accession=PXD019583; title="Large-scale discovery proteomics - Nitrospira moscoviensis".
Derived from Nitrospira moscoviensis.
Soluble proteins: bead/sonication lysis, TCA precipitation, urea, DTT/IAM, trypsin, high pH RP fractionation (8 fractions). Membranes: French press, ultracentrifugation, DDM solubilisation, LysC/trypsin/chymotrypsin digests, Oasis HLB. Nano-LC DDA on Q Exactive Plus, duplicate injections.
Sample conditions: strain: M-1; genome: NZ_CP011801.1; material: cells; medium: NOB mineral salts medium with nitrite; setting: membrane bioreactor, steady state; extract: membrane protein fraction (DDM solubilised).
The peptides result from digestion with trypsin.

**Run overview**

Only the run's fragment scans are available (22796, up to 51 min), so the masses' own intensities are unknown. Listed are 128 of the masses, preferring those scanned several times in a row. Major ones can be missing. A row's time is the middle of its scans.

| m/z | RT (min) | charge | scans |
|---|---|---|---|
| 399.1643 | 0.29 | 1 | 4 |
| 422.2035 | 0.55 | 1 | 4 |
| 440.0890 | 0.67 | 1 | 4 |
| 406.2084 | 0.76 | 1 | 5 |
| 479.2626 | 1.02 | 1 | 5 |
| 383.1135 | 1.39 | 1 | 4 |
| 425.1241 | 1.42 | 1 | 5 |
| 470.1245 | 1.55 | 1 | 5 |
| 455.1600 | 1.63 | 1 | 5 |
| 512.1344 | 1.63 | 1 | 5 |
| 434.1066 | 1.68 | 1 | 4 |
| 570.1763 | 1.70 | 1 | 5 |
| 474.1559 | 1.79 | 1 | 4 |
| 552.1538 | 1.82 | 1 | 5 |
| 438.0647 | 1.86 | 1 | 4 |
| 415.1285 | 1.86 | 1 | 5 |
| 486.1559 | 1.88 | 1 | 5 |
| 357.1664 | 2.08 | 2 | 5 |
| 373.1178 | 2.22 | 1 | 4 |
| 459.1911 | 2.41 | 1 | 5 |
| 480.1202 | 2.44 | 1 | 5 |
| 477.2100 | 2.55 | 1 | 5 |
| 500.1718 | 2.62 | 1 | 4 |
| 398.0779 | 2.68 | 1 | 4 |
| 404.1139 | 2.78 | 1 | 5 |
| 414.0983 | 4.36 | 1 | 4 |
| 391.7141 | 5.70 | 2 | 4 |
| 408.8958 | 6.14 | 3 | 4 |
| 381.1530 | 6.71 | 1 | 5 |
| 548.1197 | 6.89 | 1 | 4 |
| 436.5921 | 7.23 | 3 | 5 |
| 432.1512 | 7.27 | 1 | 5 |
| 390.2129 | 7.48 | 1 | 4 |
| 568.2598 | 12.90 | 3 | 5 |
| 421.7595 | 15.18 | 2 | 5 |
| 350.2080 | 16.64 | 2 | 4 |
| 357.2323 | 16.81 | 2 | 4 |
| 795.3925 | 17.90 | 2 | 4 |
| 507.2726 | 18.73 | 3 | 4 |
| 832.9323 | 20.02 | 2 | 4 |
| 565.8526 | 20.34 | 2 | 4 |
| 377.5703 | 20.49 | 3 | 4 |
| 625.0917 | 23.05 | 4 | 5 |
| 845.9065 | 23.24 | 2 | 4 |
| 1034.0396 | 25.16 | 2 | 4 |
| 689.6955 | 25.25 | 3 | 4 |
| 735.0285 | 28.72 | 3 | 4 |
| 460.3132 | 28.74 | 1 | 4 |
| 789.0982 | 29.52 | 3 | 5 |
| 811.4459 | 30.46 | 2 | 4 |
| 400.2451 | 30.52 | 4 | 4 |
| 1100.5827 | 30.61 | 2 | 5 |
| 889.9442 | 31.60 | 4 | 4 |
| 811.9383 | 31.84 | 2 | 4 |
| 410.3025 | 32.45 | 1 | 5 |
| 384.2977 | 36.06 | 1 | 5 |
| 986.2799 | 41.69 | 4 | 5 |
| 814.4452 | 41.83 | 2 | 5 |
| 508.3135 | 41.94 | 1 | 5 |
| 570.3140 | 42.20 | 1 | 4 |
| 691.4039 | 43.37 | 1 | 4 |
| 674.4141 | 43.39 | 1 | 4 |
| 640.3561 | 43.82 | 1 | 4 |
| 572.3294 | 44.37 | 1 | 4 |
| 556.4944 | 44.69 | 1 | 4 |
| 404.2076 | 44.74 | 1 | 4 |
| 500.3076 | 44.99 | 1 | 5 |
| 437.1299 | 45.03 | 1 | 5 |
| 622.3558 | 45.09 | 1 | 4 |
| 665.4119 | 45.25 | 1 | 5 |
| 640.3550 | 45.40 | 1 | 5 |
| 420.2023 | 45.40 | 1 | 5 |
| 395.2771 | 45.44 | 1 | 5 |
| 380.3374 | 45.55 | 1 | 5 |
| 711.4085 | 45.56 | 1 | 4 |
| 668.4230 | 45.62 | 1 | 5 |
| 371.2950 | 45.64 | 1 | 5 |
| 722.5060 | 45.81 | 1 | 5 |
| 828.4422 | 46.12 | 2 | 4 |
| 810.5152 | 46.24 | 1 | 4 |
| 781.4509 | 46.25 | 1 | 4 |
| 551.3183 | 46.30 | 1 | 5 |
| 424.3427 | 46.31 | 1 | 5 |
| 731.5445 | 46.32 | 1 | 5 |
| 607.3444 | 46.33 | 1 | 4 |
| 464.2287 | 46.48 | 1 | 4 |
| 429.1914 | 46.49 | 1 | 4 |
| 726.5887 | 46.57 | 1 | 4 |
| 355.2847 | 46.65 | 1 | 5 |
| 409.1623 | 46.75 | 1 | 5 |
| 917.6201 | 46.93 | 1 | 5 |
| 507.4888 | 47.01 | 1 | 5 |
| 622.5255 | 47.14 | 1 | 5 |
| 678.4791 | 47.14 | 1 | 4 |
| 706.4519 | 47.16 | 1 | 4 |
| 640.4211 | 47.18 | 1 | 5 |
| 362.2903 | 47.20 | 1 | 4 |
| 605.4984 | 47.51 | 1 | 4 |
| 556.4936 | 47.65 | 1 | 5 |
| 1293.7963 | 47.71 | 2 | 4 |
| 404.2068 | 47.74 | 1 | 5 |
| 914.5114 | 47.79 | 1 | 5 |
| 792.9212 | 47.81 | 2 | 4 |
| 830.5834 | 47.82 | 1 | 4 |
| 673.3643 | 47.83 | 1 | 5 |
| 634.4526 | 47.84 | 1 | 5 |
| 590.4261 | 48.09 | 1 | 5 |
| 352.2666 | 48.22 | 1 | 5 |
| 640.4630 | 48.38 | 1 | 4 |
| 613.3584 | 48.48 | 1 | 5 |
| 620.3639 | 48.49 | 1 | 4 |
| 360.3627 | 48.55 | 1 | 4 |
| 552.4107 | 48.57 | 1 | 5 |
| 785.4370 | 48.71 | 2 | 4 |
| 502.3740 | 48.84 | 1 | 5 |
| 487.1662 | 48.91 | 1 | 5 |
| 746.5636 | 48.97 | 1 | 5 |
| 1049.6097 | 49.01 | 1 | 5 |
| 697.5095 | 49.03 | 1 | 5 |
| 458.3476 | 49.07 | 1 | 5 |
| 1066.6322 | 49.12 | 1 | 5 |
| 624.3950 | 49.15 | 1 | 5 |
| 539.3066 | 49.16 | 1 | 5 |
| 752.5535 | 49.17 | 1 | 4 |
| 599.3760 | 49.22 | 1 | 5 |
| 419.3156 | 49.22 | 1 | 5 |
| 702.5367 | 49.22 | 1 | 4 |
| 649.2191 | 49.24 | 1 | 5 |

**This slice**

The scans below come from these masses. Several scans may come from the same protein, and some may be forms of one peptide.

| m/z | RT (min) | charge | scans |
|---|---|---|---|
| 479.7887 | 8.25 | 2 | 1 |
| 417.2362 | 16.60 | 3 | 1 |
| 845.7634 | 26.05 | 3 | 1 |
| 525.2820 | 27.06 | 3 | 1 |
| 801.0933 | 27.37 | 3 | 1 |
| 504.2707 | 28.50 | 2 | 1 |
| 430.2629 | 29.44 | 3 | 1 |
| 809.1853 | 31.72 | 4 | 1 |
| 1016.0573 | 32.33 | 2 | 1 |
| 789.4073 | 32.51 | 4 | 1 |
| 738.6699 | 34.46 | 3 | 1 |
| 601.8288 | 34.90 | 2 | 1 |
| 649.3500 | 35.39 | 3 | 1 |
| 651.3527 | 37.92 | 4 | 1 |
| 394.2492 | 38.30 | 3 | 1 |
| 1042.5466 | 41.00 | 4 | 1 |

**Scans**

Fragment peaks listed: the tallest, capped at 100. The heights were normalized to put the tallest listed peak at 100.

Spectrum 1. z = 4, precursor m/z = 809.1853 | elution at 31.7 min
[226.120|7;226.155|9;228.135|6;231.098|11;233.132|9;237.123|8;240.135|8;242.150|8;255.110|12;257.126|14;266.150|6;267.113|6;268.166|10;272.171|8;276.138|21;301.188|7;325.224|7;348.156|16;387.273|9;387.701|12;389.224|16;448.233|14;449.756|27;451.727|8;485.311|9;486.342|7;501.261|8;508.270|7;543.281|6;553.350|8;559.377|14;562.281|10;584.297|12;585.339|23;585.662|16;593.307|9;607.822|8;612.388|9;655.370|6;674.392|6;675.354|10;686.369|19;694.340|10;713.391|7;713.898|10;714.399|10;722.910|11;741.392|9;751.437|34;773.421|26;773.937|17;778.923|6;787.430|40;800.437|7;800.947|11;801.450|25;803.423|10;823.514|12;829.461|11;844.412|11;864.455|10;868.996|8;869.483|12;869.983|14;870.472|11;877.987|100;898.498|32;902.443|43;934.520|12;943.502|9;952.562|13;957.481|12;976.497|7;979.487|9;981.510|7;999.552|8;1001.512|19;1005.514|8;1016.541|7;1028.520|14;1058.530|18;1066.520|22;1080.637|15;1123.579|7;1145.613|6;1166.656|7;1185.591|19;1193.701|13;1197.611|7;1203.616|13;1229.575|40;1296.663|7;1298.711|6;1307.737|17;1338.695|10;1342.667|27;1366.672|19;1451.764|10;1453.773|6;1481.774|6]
What it could be:
1) VRLTN[Deamidated]GMEVTTYIPGVGHNLQEHSIVLVR: high
Protein: Small ribosomal subunit protein uS12 (rpsL, A0A0K2G9T8)
Explained peaks:
y16^2+ 877.987
b8 902.443
b5 585.339
b9 1001.512
b12 1366.672
b11-H2O 1185.591
y11 1307.737
y16^3+ 585.662
y9 1080.637
int PGVGH 448.233
y16-NH3^2+ iso1 869.983
y8 952.562
b11 1203.616
y10 1193.701
y16-NH3^2+ 869.483
y7 823.514
y17^2+ 934.520
y14^2+ 800.947
y12^2+ 722.910
y15^2+ 829.461
y12-NH3^2+ 714.399
y12-H2O^2+ 713.898
int IPG 268.166
b11-H2O^2+ 593.307
y3 387.273
y16-H2O^2+ 868.996
b8^2+ 451.727
b9^2+ 501.261
b22-NH3^2+ 1197.611
y23^2+ 1296.663
y21^2+ 1166.656
y4 486.342

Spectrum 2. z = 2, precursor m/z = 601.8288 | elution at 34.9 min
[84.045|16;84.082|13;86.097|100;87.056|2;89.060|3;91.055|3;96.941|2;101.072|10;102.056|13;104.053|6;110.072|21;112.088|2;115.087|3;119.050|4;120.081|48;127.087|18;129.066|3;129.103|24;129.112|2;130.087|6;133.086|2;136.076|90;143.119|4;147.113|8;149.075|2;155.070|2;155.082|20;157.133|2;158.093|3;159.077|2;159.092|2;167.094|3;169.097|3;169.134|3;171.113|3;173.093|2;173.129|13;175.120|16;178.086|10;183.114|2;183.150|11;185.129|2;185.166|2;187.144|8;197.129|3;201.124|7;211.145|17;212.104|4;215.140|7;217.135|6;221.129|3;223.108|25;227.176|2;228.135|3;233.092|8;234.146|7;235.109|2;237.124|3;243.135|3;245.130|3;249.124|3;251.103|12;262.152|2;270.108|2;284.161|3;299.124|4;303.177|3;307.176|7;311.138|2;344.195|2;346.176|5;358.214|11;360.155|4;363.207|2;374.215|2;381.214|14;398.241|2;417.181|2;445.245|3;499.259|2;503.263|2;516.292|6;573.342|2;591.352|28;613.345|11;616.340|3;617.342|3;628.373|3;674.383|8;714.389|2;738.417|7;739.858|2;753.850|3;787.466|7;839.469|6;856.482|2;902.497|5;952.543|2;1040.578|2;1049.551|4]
What it could be:
1) YSLTFPLFSK: very high
Protein: Glutathione peroxidase (gpo, A0A0K2GAD2)
Explained peaks:
L/I immonium 86.097
Y immonium 136.076
F immonium 120.081
y5 591.352
a2 223.108
y1-H2O 129.103
int PL 211.145
y3 381.214
int SL-CO 173.129
K-NH3 immonium 84.082
b2 251.103
int PL-CO 183.150
int FPL 358.214
b2-H2O 233.092
y1 147.113
int LT-CO 187.144
y6 738.417
y2 234.146
int LT 215.140
int SL 201.124
y1-NH3 130.087
int FP-CO 217.135
y7 839.469
b3-H2O 346.176
int PLFS 445.245
int FP 245.130
int TF-CO 221.129
int LT-H2O 197.129
int TF 249.124
int FS 235.109
int SL-H2O 183.114
y8 952.543
y3-H2O 363.207
y5-H2O 573.342

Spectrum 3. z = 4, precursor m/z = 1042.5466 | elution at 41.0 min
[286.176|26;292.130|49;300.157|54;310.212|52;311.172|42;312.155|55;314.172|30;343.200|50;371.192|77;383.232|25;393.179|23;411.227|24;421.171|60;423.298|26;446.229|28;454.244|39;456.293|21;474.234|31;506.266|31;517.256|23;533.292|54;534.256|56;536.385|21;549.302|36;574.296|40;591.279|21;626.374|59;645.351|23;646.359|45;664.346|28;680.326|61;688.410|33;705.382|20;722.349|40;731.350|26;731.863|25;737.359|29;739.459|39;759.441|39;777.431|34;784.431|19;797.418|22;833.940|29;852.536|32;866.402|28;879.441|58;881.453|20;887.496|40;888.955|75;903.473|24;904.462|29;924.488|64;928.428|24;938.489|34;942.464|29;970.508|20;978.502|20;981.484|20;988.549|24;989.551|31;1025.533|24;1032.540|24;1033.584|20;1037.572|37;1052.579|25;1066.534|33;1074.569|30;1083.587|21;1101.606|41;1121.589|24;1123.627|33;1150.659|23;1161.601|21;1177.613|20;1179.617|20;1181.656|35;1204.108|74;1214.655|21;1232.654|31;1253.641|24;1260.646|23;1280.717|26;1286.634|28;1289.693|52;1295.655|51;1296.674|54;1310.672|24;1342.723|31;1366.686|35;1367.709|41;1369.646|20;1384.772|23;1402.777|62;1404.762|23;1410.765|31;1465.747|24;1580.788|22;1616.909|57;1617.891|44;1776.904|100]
What it could be:
1) LYTLQDHASFTTTLVDVLASLVPVDVASYDELNPTTKK isolated at M+2: low
Protein: HTH luxR-type domain-containing protein (NITMOv2_1813, A0A0K2GBB2), if the peptide is right
Explained peaks:
y16 1776.904
y16^2+ 888.955
y11 1295.655
y12 1366.686
y17^2+ 938.489
y6 688.410
b8 942.464
b13-H2O^2+ 731.350
y13 1465.747
y21-H2O^2+ 1121.589
y14 1580.788

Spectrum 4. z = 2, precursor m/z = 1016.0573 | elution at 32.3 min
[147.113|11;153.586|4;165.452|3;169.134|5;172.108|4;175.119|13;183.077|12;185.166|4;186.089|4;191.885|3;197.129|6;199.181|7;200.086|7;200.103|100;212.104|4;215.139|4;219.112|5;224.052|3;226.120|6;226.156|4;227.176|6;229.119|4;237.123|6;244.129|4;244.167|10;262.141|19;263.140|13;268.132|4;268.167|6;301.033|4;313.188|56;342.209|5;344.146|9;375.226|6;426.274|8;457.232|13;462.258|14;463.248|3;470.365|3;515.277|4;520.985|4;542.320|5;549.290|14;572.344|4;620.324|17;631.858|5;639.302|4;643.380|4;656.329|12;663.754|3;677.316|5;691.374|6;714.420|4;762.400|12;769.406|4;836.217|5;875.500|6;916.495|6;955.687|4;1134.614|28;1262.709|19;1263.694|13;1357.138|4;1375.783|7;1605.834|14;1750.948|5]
What it could be:
1) AQIIDDIKGTTLAAASSLDK: very high
Protein: Large ribosomal subunit protein uL18 (rplR, A0A0K2G9N2)
Explained peaks:
b2 200.103
b3 313.188
y12 1134.614
y2 262.141
y13 1262.709
y6 620.324
y5 549.290
y16 1605.834
y4 462.258
int IIDD 457.232
b6 656.329
b2-NH3 183.077
y8 762.400
y1 147.113
int IDD 344.146
b4 426.274
y14 1375.783
int II-CO 199.181
int TL-H2O 197.129
y18^2+ 916.495
y7 691.374
y3 375.226
int II 227.176
y9 875.500
y13^2+ 631.858
b7 769.406
b6-NH3 639.302
int ID 229.119
a2 172.108
int TL 215.139
y2-H2O 244.129

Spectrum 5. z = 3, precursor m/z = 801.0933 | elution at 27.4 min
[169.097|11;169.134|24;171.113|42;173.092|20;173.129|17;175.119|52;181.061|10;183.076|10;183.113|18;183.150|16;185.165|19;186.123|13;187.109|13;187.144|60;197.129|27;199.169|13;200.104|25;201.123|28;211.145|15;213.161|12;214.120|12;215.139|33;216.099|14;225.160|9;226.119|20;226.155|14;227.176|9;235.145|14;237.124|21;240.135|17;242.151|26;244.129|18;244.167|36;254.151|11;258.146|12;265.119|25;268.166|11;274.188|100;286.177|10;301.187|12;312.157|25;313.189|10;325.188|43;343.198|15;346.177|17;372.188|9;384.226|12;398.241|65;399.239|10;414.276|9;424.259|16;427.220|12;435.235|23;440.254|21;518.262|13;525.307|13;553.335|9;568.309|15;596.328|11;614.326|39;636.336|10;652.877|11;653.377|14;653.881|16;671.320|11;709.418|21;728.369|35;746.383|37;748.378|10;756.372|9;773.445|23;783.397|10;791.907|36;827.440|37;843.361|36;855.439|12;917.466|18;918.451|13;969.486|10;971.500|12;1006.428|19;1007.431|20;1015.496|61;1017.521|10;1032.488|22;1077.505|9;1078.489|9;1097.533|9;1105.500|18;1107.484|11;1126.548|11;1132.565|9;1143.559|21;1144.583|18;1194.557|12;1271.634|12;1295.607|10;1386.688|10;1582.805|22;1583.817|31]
What it could be:
1) GLATVTYLPVDKQGMVNPQDVR: very high
Protein: Cysteine desulfurase IscS (iscS, A0A0K2GIC1)
Explained peaks:
y2 274.188
y9 1015.496
y1 175.119
b4-H2O 325.188
b2 171.113
y5 614.326
y7 827.440
y14^2+ 791.907
y6 728.369
y14 iso1 1583.817
b3 242.151
int PVD 312.157
y14 1582.805
int PVDK 440.254
y10 1143.559
b5-H2O 424.259
int PVDKQ 568.309
b4 343.198
b6-H2O 525.307
y17-H2O^2+ 971.500
int LAT-H2O 268.166
y14-NH3^2+ 783.397
y11^2+ 636.336
int LAT 286.177
y12 1386.688
y3-NH3 372.188

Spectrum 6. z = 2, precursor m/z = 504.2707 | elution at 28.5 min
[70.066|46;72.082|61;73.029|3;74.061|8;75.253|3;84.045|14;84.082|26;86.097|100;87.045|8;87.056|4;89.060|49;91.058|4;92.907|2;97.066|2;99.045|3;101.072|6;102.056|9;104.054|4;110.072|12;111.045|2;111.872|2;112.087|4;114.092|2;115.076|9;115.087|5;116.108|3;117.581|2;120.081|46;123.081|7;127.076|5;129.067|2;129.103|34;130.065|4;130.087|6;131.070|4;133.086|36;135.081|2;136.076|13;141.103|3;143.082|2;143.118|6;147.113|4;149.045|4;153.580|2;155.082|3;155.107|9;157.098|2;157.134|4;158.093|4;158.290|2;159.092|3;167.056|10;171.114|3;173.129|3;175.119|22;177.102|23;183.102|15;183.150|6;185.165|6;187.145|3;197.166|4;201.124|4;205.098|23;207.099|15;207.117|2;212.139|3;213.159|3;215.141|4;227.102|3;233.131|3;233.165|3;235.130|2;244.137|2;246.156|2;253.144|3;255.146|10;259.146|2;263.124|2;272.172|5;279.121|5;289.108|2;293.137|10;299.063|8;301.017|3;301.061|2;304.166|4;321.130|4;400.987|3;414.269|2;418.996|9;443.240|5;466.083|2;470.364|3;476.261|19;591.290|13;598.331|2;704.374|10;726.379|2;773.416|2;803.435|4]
What it could be:
1) GFVLDGFPR: very high
Protein: Adenylate kinase (adk, A0A0K2G9N7)
Explained peaks:
L/I immonium 86.097
V immonium 72.082
F immonium 120.081
P immonium 70.066
b2 205.098
a2 177.102
y1 175.119
y4 476.261
y5 591.290
y6 704.374
y2-NH3 255.146
int VL-CO 185.165
y2 272.172
b3 304.166
y1-NH3 158.093
R-NH3 immonium 112.087
y7 803.435
int VL 213.159

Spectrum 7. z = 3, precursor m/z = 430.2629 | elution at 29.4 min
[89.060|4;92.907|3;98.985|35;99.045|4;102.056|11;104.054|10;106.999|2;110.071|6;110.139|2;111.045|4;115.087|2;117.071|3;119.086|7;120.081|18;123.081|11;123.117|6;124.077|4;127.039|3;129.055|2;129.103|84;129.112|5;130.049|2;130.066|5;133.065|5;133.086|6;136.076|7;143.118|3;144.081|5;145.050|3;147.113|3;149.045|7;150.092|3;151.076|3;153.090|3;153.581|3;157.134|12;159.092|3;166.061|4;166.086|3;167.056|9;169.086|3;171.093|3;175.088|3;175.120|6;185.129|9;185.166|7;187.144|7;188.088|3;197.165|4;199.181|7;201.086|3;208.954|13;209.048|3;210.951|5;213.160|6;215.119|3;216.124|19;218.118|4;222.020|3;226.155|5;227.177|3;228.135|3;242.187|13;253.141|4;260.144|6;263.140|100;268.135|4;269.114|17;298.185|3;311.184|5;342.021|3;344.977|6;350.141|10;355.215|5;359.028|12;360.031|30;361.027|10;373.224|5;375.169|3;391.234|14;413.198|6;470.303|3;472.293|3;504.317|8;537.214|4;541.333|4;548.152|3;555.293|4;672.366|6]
What it could be:
1) MKLVEAIIKPF: very high
Protein: Nitrogen regulatory protein PII (glnB, A0A0K2G9Q0)
Explained peaks:
y2 263.140
F immonium 120.081
y3 391.234
E immonium 102.056
M immonium 104.054
y4 504.317
b6 672.366
b2 260.144
b3-H2O 355.215
b3 373.224
b4 472.293
b4-NH3^2+ 228.135
y1 166.086

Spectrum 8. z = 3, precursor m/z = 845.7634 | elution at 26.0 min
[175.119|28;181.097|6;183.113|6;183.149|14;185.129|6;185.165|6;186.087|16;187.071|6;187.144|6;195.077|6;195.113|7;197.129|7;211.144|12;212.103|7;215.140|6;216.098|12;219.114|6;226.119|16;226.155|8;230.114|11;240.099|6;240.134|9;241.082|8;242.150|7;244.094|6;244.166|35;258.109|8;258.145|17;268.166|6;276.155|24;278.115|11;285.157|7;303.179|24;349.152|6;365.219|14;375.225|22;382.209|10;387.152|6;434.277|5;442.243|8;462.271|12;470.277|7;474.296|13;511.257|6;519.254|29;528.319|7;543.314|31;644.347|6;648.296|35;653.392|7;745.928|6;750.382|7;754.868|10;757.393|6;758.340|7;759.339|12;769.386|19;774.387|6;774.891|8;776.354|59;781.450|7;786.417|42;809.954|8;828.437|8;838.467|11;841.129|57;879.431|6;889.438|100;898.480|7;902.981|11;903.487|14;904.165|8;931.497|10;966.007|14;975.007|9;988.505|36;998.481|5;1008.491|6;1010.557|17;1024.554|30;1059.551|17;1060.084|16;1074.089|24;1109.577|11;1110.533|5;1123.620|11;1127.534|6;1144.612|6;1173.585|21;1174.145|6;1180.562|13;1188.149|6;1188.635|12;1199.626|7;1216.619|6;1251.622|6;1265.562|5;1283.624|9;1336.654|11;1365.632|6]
What it could be:
1) ALKQGTITQEEYNAVIQESEQR: very high
Protein: Putative Anion-selective porin (NITMOv2_1528, A0A0K2GAI7)
Explained peaks:
y7 889.438
y6 776.354
y8 988.505
y5 648.296
y4 519.254
y1 175.119
y2 303.179
y10 1173.585
y9 1059.551
y6-NH3 759.339
b9-H2O^2+ 462.271
y11 1336.654
b14^2+ iso1 774.891
int NAV 285.157
b11 1199.626
y6-H2O 758.340
b2 185.129
b14^2+ 774.387
int YNA 349.152
int QEE 387.152

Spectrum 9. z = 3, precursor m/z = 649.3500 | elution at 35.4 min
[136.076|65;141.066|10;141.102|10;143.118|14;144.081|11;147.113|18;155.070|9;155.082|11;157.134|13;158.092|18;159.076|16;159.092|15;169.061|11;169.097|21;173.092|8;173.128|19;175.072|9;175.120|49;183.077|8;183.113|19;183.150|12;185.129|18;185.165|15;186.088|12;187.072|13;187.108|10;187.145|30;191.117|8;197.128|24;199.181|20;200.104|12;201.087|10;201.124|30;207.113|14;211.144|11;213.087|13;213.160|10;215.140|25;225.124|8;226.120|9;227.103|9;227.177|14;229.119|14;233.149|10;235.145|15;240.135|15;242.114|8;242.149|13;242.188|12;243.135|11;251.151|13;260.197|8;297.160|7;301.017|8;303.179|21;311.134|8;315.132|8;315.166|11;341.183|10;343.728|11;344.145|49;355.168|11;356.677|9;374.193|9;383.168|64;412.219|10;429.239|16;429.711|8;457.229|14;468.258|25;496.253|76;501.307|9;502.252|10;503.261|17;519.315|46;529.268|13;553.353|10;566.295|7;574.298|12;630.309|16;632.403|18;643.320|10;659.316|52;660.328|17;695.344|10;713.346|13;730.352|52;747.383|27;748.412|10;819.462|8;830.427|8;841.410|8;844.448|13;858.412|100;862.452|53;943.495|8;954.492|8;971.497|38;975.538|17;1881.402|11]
What it could be:
1) SSAHIYAQIIDDIKGTTL: very high
Protein: Large ribosomal subunit protein uL18 (rplR, A0A0K2G9N2)
Explained peaks:
b8 858.412
b5 496.253
Y immonium 136.076
b4 383.168
y8 862.452
b7 730.352
b6 659.316
int IDD 344.145
y5 519.315
b9 971.497
a5 468.258
y2-H2O 215.140
y6 632.403
y9 975.538
int IIDD 457.229
y8-H2O 844.448
y2 233.149
y5-H2O 501.307
b7-H2O^2+ 356.677
b2 175.072
b8^2+ 429.711

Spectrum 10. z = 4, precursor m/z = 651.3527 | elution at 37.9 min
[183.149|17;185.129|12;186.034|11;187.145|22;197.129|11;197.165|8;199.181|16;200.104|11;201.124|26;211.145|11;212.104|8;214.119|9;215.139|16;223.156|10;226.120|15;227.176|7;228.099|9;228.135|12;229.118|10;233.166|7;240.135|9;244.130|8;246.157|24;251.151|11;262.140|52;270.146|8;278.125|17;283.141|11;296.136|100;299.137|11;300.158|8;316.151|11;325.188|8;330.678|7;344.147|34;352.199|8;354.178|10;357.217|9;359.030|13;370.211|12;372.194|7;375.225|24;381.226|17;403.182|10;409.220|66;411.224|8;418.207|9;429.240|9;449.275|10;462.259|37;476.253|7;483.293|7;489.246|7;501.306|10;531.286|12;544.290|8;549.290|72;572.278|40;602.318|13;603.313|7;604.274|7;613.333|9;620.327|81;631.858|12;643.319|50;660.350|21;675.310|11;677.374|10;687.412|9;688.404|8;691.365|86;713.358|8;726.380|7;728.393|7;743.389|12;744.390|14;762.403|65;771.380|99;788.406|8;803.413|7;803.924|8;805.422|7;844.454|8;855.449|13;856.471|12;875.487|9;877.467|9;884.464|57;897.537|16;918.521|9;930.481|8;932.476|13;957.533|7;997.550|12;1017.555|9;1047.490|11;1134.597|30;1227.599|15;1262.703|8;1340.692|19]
Compared with scan 4, the neutral mass is about 571.28 Da heavier. Recurring here: that scan's y5, y6, y7, y8, y9, y12, y13 and y13^2+. Moved by the same mass: scan 4's b2 to 771.380 (b7 here), b3 to 884.464 (b8 here), b4 to 997.550 (b9 here), b6 to 1227.599 (b11 here), b7 to 1340.692 (b12 here).
What it could be:
1) SAHIYAQIIDDIKGTTLAAASSLDK: very high
Protein: Large ribosomal subunit protein uL18 (rplR, A0A0K2G9N2)
Explained peaks:
b3 296.136
b7 771.380
y7 691.365
y6 620.327
y5 549.290
b4 409.220
y8 762.403
b8 884.464
y2 262.140
b6 643.319
b5 572.278
y4 462.259
int IDD 344.147
y12 1134.597
int SL 201.124
y3 375.225
int TL-CO 187.145
b12 1340.692
b3-H2O 278.125
a4 381.226
int II-CO 199.181
int TL 215.139
b11 1227.599
y8-H2O 744.390
b16-H2O^2+ 855.449
y6-H2O 602.318
int LA 185.129
y13^2+ 631.858
b9 997.550
a8 856.471
b22^3+ 743.389
y5-H2O 531.286
int TL-H2O 197.129
int AQ 200.104
int HI 251.151
int SLD 316.151
int SSLD 403.182
int HI-CO 223.156
int ID 229.118
y9 875.487
y9-H2O^2+ 429.240
int AAA 214.119
y3-H2O 357.217
y2-H2O 244.130
y13 1262.703
y14^2+ 688.404
a5 544.290
y16^2+ 803.413
b15-NH3^2+ 805.422
int II 227.176
int IYAQ 476.253
b13-NH3^2+ 726.380

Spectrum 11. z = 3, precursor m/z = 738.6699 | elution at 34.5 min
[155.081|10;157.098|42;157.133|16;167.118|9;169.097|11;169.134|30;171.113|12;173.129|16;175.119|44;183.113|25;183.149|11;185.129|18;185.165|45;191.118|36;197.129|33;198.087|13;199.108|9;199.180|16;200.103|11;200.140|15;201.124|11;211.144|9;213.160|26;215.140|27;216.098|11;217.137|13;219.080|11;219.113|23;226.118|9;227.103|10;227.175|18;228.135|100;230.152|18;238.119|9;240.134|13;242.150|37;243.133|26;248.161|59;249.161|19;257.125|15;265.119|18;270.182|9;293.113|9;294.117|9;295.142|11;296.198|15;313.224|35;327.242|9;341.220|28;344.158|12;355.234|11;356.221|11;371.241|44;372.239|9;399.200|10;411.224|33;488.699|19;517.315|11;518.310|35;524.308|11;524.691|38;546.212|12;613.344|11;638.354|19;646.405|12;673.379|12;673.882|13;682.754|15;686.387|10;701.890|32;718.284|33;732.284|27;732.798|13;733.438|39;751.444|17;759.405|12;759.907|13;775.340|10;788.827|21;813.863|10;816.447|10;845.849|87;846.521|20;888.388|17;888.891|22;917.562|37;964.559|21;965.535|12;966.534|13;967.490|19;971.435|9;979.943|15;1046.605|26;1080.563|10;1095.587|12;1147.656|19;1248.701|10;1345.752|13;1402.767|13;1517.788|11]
What it could be: none found
Part of the spectrum fits: VGALLELDGPTTEALSKFPVR, charge 3, m/z 738.42; its peaks: b2 157.098, y1 175.119, b3 228.135, b4 341.220, y3 371.241, y4 518.310, y5 646.405, y6 733.438, y7 846.521, y8 917.562, b10 965.535, y9 1046.605, y11 1248.701, y12 1345.752, y13 1402.767, y14 1517.788

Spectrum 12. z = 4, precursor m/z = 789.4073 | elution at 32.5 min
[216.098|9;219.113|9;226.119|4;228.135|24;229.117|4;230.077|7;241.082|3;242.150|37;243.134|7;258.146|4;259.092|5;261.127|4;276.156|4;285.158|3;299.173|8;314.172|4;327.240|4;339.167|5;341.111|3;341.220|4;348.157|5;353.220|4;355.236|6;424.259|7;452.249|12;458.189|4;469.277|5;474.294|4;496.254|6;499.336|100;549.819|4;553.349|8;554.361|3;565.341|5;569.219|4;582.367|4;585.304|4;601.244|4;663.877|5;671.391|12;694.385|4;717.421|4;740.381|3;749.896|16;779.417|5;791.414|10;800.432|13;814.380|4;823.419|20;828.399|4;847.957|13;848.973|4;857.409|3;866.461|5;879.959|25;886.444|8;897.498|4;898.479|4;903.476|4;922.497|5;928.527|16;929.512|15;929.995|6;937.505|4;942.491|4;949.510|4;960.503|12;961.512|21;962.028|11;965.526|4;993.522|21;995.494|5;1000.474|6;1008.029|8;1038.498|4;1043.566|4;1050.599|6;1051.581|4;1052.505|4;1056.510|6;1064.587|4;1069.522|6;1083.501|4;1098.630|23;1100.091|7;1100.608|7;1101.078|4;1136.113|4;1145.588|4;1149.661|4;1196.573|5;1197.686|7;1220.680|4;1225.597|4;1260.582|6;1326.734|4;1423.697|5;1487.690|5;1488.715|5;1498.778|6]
What it could be: no peptide assigned

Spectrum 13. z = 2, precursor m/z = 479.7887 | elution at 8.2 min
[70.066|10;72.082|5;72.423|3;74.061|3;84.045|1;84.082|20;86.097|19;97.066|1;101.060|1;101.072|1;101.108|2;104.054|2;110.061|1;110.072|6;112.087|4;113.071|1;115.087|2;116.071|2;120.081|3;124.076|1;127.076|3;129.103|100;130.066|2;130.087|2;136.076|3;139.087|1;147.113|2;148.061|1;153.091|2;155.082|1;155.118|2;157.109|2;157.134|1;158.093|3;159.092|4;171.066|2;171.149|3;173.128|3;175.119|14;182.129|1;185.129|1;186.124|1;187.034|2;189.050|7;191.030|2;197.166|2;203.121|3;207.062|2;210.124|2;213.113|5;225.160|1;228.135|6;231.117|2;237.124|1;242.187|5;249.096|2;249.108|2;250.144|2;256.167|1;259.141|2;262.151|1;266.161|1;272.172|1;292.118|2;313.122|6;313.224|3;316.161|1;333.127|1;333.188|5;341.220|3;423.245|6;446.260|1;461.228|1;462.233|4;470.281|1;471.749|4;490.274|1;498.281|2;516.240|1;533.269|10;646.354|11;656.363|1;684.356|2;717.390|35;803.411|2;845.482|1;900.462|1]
What it could be:
1) IKALAEASR: very high
Protein: Large ribosomal subunit protein uL18 (rplR, A0A0K2G9N2)
Explained peaks:
y7 717.390
K-NH3 immonium 84.082
L/I immonium 86.097
y1 175.119
y6 646.354
y5 533.269
y8^2+ 423.245
y3 333.188
b2 242.187
R-NH3 immonium 112.087
y4 462.233
b3 313.224
y1-NH3 158.093
y1-H2O 157.109
K immonium 101.108
y2 262.151
y8 845.482
b2-NH3 225.160
y3-NH3 316.161
E-H2O immonium 84.045
int ALA 256.167
y5-NH3 516.240

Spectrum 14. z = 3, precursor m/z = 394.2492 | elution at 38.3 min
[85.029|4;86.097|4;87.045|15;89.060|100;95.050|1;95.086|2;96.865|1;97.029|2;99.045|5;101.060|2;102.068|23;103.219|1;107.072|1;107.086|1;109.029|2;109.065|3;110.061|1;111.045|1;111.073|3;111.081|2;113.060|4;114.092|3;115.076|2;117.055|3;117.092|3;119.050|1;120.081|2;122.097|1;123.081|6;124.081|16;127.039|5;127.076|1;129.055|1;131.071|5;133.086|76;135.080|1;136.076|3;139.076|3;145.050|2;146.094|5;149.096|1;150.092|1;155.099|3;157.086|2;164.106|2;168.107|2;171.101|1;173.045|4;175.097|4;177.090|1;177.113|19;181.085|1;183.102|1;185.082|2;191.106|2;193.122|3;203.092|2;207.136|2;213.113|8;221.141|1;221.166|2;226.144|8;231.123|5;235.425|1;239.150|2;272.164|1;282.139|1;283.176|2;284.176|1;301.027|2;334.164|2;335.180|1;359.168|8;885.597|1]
What it could be: no confident match

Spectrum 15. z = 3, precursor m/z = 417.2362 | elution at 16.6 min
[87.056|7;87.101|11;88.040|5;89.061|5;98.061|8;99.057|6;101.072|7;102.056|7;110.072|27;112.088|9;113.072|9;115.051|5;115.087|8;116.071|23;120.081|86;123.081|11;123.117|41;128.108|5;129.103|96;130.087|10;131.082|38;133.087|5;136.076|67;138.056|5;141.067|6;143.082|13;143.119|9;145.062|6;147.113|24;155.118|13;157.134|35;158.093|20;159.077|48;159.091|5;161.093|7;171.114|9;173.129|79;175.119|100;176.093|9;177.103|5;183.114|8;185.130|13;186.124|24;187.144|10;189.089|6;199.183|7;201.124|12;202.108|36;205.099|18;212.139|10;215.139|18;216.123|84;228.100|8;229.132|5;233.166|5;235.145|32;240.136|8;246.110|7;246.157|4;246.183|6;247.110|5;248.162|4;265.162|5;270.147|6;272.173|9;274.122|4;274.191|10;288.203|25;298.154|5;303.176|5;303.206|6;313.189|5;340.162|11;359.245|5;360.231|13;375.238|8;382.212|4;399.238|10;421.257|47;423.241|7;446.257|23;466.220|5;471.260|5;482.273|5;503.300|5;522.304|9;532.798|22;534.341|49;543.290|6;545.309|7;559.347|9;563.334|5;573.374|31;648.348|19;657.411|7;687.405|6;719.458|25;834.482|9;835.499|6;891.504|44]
What it could be:
1) TGSIGDGKIFVR: very high
Protein: Nitrogen regulatory protein PII (glnB, A0A0K2G9Q0)
Explained peaks:
y1 175.119
F immonium 120.081
y4 534.341
b2 159.077
y3 421.257
y8 891.504
a2 131.082
y6 719.458
y8^2+ 446.257
y1-NH3 158.093
y6^2+ 360.231
y2 274.191
R-NH3 immonium 112.088
y7 834.482
b3-H2O 228.100
b3 246.110
b2-H2O 141.067
D immonium 88.040

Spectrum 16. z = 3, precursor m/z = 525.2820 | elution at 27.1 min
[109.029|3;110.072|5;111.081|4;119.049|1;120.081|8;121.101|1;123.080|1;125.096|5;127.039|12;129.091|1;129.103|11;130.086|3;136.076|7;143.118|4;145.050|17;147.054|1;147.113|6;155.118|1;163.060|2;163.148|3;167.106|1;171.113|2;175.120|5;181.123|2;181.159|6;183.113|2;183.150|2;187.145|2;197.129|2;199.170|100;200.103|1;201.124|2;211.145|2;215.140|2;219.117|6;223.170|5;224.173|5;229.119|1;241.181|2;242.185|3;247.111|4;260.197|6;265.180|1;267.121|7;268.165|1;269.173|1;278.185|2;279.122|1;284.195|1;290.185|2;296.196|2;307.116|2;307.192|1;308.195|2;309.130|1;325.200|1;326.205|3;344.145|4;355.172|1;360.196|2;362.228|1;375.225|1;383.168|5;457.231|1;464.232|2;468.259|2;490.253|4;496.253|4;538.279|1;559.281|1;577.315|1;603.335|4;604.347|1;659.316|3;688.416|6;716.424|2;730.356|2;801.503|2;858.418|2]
Relative to scan 9, this peptide measures about 372.20 Da lighter. The peaks in common include that scan's b4, b5, b6, b7 and b8. Shifted by that mass: scan 9's y5 to 147.113 (y1 here), y6 to 260.197 (y2 here), y8 to 490.253 (y4 here), y9 to 603.335 (y5 here).
What it could be:
1) SSAHIYAQIIDDIK: very high
Protein: Large ribosomal subunit protein uL18 (rplR, A0A0K2G9N2)
Explained peaks:
y1-H2O 129.103
Y immonium 136.076
y2 260.197
y1 147.113
b4 383.168
H immonium 110.072
y5 603.335
y4 490.253
b5 496.253
y1-NH3 130.086
y2-H2O 242.185
b6 659.316
b7 730.356
a5 468.259
y6 716.424
b8 858.418
y3 375.225
a4 355.172

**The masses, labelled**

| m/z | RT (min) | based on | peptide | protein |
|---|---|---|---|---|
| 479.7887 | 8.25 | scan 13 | IKALAEASR | rplR |
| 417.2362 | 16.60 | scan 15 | TGSIGDGKIFVR | glnB |
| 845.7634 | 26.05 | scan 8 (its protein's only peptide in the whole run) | ALKQGTITQEEYNAVIQESEQR | Putative Anion-selective porin (A0A0K2GAI7) (rests on one peptide) |
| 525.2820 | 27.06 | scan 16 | SSAHIYAQIIDDIK | rplR |
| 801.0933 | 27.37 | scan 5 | GLATVTYLPVDKQGMVNPQDVR | iscS |
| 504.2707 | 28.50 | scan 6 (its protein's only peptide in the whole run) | GFVLDGFPR | adk (rests on one peptide) |
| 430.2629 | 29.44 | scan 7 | MKLVEAIIKPF | glnB |
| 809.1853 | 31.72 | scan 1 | VRLTN[Deamidated]GMEVTTYIPGVGHNLQEHSIVLVR | rpsL |
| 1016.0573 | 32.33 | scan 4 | AQIIDDIKGTTLAAASSLDK | rplR |
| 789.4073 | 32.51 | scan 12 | unlabelled | - |
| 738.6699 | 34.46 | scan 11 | unlabelled | - |
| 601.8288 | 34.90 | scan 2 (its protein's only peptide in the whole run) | YSLTFPLFSK | gpo (rests on one peptide) |
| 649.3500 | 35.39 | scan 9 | SSAHIYAQIIDDIKGTTL | rplR |
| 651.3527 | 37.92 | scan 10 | SAHIYAQIIDDIKGTTLAAASSLDK | rplR |
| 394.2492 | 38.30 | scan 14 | unlabelled | - |
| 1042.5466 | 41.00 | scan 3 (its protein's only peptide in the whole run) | LYTLQDHASFTTTLVDVLASLVPVDVASYDELNPTTKK isolated at M+2 (uncertain) | HTH luxR-type domain-containing protein (A0A0K2GBB2), if the peptide is right (rests on one peptide) |

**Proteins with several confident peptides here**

- Scans 4, 9, 10, 13 and 16: 5 peptides of Large ribosomal subunit protein uL18 (rplR, A0A0K2G9N2). These scans cover residues 35-60 and 107-115 of its 121 residues.
- Scans 7 and 15: 2 peptides of Nitrogen regulatory protein PII (glnB, A0A0K2G9Q0). These scans cover residues 1-11 and 83-94 of its 112 residues.